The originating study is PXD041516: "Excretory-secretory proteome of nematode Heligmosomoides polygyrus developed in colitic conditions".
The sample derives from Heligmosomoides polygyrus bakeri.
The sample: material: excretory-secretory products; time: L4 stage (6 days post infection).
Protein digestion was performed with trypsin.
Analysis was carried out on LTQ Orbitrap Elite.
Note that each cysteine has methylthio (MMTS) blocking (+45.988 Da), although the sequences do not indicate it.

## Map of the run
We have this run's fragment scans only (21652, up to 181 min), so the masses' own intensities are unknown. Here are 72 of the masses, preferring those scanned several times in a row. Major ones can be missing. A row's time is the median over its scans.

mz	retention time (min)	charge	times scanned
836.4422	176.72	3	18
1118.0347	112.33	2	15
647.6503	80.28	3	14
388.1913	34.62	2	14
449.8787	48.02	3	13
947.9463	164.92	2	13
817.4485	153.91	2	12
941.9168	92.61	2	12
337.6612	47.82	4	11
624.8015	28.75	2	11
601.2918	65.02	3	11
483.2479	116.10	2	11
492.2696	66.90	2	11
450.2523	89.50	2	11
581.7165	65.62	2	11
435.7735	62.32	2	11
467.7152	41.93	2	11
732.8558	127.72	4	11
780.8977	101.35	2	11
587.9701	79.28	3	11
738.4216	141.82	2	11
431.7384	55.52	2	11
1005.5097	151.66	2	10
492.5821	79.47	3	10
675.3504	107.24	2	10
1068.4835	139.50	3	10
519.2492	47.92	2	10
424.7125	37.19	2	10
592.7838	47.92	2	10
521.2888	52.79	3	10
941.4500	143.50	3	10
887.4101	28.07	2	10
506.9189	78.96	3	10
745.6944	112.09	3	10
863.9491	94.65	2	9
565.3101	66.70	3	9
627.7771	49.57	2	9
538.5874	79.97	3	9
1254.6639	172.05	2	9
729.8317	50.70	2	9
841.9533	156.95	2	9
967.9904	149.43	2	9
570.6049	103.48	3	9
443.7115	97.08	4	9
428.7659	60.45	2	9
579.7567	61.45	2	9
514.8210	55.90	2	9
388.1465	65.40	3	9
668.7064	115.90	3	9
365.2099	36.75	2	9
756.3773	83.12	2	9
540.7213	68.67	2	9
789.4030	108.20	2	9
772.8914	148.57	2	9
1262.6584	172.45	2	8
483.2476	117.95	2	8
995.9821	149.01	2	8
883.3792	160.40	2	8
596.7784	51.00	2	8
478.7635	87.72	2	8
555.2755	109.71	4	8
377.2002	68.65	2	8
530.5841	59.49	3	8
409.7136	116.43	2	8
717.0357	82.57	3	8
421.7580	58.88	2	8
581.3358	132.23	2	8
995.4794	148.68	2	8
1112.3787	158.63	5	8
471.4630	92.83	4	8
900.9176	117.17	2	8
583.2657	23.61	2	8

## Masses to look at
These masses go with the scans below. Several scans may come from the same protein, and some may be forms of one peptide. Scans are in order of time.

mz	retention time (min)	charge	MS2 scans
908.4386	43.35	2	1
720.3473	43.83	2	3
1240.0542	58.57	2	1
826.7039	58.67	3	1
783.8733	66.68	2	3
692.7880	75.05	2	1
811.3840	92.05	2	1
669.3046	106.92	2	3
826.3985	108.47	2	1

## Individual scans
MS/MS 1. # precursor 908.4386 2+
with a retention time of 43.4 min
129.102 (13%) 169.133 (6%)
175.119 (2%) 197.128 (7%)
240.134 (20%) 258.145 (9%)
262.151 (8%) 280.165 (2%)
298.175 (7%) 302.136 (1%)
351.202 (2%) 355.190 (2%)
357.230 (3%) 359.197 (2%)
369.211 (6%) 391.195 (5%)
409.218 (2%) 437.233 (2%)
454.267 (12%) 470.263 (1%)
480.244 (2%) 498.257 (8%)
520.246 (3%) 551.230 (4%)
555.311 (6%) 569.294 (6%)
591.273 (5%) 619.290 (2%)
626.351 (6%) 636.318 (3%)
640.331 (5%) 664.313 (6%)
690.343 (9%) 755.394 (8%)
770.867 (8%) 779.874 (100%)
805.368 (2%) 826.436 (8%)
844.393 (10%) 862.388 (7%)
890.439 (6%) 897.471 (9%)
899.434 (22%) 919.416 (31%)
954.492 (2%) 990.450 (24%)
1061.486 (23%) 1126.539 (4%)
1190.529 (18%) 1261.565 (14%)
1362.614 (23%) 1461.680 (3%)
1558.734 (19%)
Assignments: 779.874 -> y16++; 919.416 -> y9; 990.450 -> y10; 1362.614 -> y14; 1061.486 -> y11; 899.434 -> p-H2O++; 240.134 -> b2-H2O; 1558.734 -> y16; 1190.529 -> y12; 1261.565 -> y13; 454.267 -> b4; 844.393 -> y17++; 258.145 -> b2; 690.343 -> y6; 897.471 -> b9; 826.436 -> b8; 755.394 -> b7; 498.257 -> PVTAE internal; 262.151 -> y2; 770.867 -> y16-H2O++; 298.175 -> PVT internal; 197.128 -> PV internal; 862.388 -> y8; 569.294 -> PVTAEA internal; 626.351 -> b6; 169.133 -> PV-CO internal; 555.311 -> b5; 369.211 -> PVTA internal; 391.195 -> y3; 591.273 -> y5; 1126.539 -> b12; 1461.680 -> y15; 280.165 -> PVT-H2O internal; 805.368 -> y7; 175.119 -> y1; 954.492 -> b10; 302.136 -> TAE internal
Sequences that fit: {"KEPVTAEAAGGDVAEESR": 0.99}
Source protein: Prothymosin alpha-like (HPBE_LOCUS20788, A0A183GEM2)

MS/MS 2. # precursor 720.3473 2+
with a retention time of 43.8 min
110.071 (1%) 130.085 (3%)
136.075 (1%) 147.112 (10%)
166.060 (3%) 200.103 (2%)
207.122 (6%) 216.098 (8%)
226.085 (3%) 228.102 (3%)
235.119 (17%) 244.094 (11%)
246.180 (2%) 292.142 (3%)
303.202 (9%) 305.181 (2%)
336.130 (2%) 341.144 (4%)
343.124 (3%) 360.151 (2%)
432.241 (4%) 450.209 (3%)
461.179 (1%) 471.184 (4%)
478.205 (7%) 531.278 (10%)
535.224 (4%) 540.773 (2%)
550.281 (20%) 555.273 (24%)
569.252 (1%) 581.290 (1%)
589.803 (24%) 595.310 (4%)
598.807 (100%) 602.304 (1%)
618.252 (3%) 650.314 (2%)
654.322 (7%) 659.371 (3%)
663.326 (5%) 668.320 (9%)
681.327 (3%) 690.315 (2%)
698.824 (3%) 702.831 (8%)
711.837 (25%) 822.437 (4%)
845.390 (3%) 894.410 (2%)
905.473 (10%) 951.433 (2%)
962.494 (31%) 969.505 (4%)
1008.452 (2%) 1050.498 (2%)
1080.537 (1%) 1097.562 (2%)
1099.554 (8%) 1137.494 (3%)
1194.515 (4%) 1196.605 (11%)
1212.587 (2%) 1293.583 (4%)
Assignments: 598.807 -> y11++; 962.494 -> y9; 711.837 -> p-NH3++; 589.803 -> y11-H2O++; 550.281 -> y10++; 235.119 -> PH internal; 1196.605 -> y11; 244.094 -> b2; 905.473 -> y8; 147.112 -> y1; 303.202 -> y3; 216.098 -> a2; 1099.554 -> y10; 478.205 -> b4; 654.322 -> y12-H2O++; 207.122 -> PH-CO internal; 663.326 -> y12++; 535.224 -> b5; 341.144 -> b3; 1194.515 -> b11; 432.241 -> y4; 595.310 -> y5; 1293.583 -> b12; 450.209 -> a4; 226.085 -> b2-H2O; 1137.494 -> b10; 292.142 -> PHG internal; 845.390 -> b8; 130.085 -> y1-NH3; 1008.452 -> b9; 246.180 -> y2; 136.075 -> Imm-Y; 461.179 -> b4-NH3; 602.304 -> PHGPNV internal; 110.071 -> Imm-H; 569.252 -> b10++
Sequences that fit: {"NEPHGPNVYEGVK": 0.99}
Source protein: legumain (A0A8L8JU57)

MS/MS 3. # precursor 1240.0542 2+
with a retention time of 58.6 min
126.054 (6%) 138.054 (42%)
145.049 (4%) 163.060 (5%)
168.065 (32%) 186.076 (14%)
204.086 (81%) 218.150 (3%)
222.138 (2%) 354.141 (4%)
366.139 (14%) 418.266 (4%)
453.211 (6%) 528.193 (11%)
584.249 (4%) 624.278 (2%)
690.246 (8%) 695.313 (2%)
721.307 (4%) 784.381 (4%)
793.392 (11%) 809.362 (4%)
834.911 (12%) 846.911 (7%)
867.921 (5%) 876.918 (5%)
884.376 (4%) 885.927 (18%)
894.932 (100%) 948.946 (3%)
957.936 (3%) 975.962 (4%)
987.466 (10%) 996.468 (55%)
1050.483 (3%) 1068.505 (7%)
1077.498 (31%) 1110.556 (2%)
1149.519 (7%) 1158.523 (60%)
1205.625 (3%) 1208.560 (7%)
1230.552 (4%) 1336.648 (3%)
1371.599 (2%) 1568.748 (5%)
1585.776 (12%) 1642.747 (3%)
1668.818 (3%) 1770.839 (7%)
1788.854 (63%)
Assignments: 894.932 -> Y1++; 204.086 -> ox HexNAc; 1788.854 -> Y1; 1158.523 -> Y4++; 996.468 -> Y2++; 138.054 -> ox HexNAc fragment; 168.065 -> ox HexNAc-2H2O; 1077.498 -> Y3++; 186.076 -> ox HexNAc-H2O; 366.139 -> ox HexHexNAc; 1585.776 -> Y0; 528.193 -> ox Hex2HexNAc; 793.392 -> Y0++; 453.211 -> b4; 354.141 -> b3; 584.249 -> b5; 884.376 -> b7; 721.307 -> b6; 418.266 -> y4; 218.150 -> y2
Sequences that fit: {"ESHVMHYGN[+892.3172]LSIAK via the M+1 peak": 0.90}
Source protein: legumain (A0A8L8JU57)

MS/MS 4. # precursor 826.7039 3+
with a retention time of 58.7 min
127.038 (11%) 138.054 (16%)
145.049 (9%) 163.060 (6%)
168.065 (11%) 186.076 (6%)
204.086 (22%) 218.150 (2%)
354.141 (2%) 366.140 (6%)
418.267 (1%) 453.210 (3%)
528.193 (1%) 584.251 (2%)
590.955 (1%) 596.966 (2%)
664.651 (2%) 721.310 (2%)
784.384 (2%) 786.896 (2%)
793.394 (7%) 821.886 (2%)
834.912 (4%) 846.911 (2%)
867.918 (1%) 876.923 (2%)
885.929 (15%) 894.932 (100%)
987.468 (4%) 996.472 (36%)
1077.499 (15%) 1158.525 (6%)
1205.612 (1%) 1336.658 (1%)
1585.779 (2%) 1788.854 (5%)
Assignments: 894.932 -> Y1++; 996.472 -> Y2++; 204.086 -> ox HexNAc; 138.054 -> ox HexNAc fragment; 1077.499 -> Y3++; 168.065 -> ox HexNAc-2H2O; 793.394 -> Y0++; 186.076 -> ox HexNAc-H2O; 366.140 -> ox HexHexNAc; 1158.525 -> Y4++; 1788.854 -> Y1; 453.210 -> b4; 664.651 -> Y2+++; 354.141 -> b3; 218.150 -> y2; 584.251 -> b5; 721.310 -> b6; 1585.779 -> Y0; 528.193 -> ox Hex2HexNAc; 418.267 -> y4
Sequences that fit: {"ESHVMHYGN[+892.3172]LSIAK": 0.90}
Source protein: legumain (A0A8L8JU57)

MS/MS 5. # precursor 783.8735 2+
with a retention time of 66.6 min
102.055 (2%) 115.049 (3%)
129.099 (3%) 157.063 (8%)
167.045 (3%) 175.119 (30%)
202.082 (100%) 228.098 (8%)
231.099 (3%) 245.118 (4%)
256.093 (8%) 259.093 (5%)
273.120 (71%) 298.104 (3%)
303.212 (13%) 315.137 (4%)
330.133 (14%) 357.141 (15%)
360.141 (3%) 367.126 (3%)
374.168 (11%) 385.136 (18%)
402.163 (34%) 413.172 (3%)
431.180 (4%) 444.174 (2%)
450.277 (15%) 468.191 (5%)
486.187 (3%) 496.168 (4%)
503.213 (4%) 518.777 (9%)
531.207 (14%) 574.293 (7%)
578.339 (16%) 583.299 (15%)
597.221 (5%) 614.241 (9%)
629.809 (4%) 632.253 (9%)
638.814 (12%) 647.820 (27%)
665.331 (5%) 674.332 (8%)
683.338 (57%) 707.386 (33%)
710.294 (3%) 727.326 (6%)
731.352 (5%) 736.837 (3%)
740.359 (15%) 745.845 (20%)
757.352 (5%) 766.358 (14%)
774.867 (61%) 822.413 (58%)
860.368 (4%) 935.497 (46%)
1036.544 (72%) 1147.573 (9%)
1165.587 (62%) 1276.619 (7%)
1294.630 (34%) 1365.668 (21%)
Assignments: 202.082 -> b2; 1036.544 -> y8; 273.120 -> b3; 1165.587 -> y9; 774.867 -> p-H2O++; 822.413 -> y6; 683.338 -> y11++; 935.497 -> y7; 1294.630 -> y10; 402.163 -> b4; 707.386 -> y5; 175.119 -> y1; 647.820 -> y10++; 1365.668 -> y11; 385.136 -> b4-NH3; 578.339 -> y4; 740.359 -> y12++; 583.299 -> y9++; 531.207 -> b5; 330.133 -> AEE internal; 303.212 -> y2; 638.814 -> y10-H2O++; 374.168 -> a4; 518.777 -> y8++; 614.241 -> b6-H2O; 1147.573 -> y9-H2O; 632.253 -> b6; 674.332 -> y11-H2O++; 256.093 -> b3-NH3; 574.293 -> y9-H2O++; 1276.619 -> y10-H2O; 727.326 -> b7-H2O; 259.093 -> EE internal; 731.352 -> y12-H2O++; 503.213 -> a5; 431.180 -> AEET internal; 860.368 -> b8; 360.141 -> EET internal; 231.099 -> ET internal; 444.174 -> NAEE internal; 102.055 -> Imm-E
Sequences that fit: {"SNAEETLDEQFKR": 0.99}
Source protein: legumain (A0A8L8JU57)

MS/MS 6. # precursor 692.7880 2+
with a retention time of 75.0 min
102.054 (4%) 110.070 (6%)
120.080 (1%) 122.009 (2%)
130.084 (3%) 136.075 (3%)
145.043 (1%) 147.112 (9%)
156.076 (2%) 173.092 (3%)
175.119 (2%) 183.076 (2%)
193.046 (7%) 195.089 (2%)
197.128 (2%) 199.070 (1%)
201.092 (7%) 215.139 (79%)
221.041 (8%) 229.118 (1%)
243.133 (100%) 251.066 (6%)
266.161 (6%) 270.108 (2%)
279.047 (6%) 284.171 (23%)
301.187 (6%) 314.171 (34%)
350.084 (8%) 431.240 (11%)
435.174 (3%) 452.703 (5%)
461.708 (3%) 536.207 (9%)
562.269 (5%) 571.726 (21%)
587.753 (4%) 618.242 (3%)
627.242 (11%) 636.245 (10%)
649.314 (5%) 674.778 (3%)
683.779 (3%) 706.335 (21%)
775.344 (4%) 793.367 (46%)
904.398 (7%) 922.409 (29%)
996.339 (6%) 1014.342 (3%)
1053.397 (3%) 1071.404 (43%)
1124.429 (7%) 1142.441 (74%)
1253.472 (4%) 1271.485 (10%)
Assignments: 243.133 -> b2; 215.139 -> a2; 1142.441 -> y10; 793.367 -> y7; 1071.404 -> y9; 314.171 -> b3; 922.409 -> y8; 284.171 -> y2; 706.335 -> y6; 571.726 -> y10++; 627.242 -> y11-H2O++; 431.240 -> y3; 636.245 -> y11++; 1271.485 -> y11; 536.207 -> y9++; 147.112 -> y1; 221.041 -> AC internal; 350.084 -> EAC internal; 193.046 -> AC-CO internal; 1124.429 -> y10-H2O; 904.398 -> y8-H2O; 266.161 -> y2-H2O; 110.070 -> Imm-H; 279.047 -> CE internal; 452.703 -> y8-H2O++; 649.314 -> y5; 102.054 -> Imm-E; 1253.472 -> y11-H2O; 1053.397 -> y9-H2O; 461.708 -> y8++; 683.779 -> p-H2O++; 120.080 -> Imm-F
Sequences that fit: {"LEACESGSMFHK": 0.99}
Source protein: legumain (A0A8L8JU57)

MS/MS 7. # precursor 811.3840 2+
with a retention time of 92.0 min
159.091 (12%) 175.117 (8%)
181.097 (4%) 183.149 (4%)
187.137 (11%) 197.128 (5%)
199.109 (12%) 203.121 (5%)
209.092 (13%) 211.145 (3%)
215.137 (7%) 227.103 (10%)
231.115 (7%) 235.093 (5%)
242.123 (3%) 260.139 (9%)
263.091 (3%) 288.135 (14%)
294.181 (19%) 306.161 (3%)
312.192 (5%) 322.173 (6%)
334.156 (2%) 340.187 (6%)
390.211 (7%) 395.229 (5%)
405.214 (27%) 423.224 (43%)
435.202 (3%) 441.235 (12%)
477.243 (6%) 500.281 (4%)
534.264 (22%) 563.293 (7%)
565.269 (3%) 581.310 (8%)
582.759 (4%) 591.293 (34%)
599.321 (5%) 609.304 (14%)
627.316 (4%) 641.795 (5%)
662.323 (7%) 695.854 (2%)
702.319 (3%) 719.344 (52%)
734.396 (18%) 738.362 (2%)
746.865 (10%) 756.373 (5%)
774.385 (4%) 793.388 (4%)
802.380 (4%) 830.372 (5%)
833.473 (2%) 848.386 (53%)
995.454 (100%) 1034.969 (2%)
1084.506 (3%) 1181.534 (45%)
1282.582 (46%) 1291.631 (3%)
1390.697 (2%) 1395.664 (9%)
Assignments: 995.454 -> y9; 848.386 -> y8; 719.344 -> y7; 1282.582 -> y11; 1181.534 -> y10; 423.224 -> b4-H2O; 534.264 -> y5; 609.304 -> b5-H2O; 288.135 -> TW internal; 209.092 -> b2-H2O; 199.109 -> a2; 159.091 -> Imm-W; 441.235 -> b4; 227.103 -> b2; 746.865 -> y13++; 260.139 -> TW-CO internal; 1395.664 -> y12; 175.117 -> y1; 215.137 -> IT internal; 662.323 -> y6; 390.211 -> y3; 322.173 -> b3-H2O; 340.187 -> b3; 477.243 -> y4; 641.795 -> y11++; 197.128 -> IT-H2O internal; 312.192 -> a3; 599.321 -> a5; 756.373 -> b6-H2O; 830.372 -> y8-H2O; 627.316 -> b5; 183.149 -> PI-CO internal; 802.380 -> p-H2O++; 582.759 -> y10-NH3++; 774.385 -> b6; 211.145 -> PI internal; 435.202 -> TWF internal; 306.161 -> WF-CO internal; 702.319 -> y7-NH3; 334.156 -> WF internal
Sequences that fit: {"EPITWFEGQGSSQR": 0.99}
Source protein: legumain (A0A8L8JU57)

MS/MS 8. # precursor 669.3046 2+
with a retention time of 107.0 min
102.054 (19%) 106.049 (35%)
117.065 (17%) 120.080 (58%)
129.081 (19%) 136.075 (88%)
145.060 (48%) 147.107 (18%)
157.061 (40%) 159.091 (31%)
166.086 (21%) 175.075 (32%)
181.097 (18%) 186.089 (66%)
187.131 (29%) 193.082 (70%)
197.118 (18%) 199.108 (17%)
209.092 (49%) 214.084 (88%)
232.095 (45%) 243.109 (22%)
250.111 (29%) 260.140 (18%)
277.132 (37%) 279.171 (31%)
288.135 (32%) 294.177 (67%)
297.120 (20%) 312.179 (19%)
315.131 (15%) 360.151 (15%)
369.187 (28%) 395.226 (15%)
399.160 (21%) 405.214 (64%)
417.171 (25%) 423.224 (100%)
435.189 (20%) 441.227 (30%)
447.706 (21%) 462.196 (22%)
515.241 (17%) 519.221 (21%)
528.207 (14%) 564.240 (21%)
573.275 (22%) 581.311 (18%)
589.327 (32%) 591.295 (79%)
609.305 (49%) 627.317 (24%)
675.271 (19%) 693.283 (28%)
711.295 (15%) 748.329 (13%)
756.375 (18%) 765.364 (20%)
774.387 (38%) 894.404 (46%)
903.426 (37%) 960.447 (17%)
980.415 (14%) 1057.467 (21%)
Compared with scan 7, the neutral mass is about 284.16 Da lighter. The peaks in common include that scan's b4, b5 and b6. Shifted by that mass: that scan's y3 to 106.049 (y1 here), y4 to 193.082 (y2 here), y7 to 435.189 (y5 here), y9 to 711.295 (y7 here).
Assignments: 423.224 -> b4-H2O; 193.082 -> y2; 120.080 -> Imm-F; 209.092 -> b2-H2O; 609.305 -> b5-H2O; 232.095 -> y3-H2O; 774.387 -> b6; 903.426 -> b7; 106.049 -> y1; 159.091 -> Imm-W; 441.227 -> b4; 693.283 -> y7-H2O; 417.171 -> y5-H2O; 627.317 -> b5; 243.109 -> GQG internal; 462.196 -> FEGQ internal; 435.189 -> y5; 297.120 -> EGQ-H2O internal; 102.054 -> a1; 756.375 -> b6-H2O; 960.447 -> b8; 199.108 -> a2; 711.295 -> y7; 315.131 -> EGQ internal; 360.151 -> y4-H2O; 980.415 -> y9-H2O
Sequences that fit: {"EPITWFEGQGSS": 0.99}
Source protein: legumain (A0A8L8JU57)

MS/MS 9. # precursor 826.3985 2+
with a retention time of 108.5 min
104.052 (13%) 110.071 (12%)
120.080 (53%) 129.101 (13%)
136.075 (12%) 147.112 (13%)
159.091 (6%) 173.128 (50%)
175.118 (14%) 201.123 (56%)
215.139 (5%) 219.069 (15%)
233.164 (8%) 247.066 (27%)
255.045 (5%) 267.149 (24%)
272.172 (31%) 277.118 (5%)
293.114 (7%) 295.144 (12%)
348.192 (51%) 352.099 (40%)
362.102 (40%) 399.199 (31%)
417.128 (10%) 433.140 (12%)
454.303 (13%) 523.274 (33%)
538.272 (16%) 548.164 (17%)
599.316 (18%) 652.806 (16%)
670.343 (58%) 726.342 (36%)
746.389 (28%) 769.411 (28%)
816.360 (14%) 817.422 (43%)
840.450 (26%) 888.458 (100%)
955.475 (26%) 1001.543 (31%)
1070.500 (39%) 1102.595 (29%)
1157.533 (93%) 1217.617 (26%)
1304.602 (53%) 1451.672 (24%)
Assignments: 1157.533 -> y11; 670.343 -> y6; 201.123 -> b2; 120.080 -> Imm-F; 1304.602 -> y12; 348.192 -> b3; 173.128 -> a2; 1070.500 -> y10; 726.342 -> y13++; 523.274 -> y5; 272.172 -> y2; 769.411 -> y7; 955.475 -> y9; 840.450 -> y8; 267.149 -> FF-CO internal; 1451.672 -> y13; 652.806 -> y12++; 175.118 -> y1; 295.144 -> FF internal; 110.071 -> Imm-H
Sequences that fit: {"SIFFSDDAVFGGHPR": 0.99}
Source protein: Glutamate--cysteine ligase (A0A8L8Q4Y4)

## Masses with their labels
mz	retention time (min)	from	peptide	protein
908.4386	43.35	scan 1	KEPVTAEAAGGDVAEESR	Prothymosin alpha-like (A0A183GEM2)
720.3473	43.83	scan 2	NEPHGPNVYEGVK	legumain (A0A8L8JU57)
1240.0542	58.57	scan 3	ESHVMHYGN[+892.3172]LSIAK via the M+1 peak	legumain (A0A8L8JU57)
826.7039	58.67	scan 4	ESHVMHYGN[+892.3172]LSIAK	legumain (A0A8L8JU57)
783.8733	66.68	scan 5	SNAEETLDEQFKR	legumain (A0A8L8JU57)
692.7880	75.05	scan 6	LEACESGSMFHK	legumain (A0A8L8JU57)
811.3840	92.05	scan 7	EPITWFEGQGSSQR	legumain (A0A8L8JU57)
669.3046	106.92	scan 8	EPITWFEGQGSS	legumain (A0A8L8JU57)
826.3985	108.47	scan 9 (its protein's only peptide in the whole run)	SIFFSDDAVFGGHPR	Glutamate--cysteine ligase (A0A8L8Q4Y4) (rests on one peptide)

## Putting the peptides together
- Scans 2, 3, 4, 5, 6, 7 and 8: 6 peptides of legumain (A0A8L8JU57). These scans cover residues 97-109, 188-199, 249-261 and 268-295 of its 398 residues.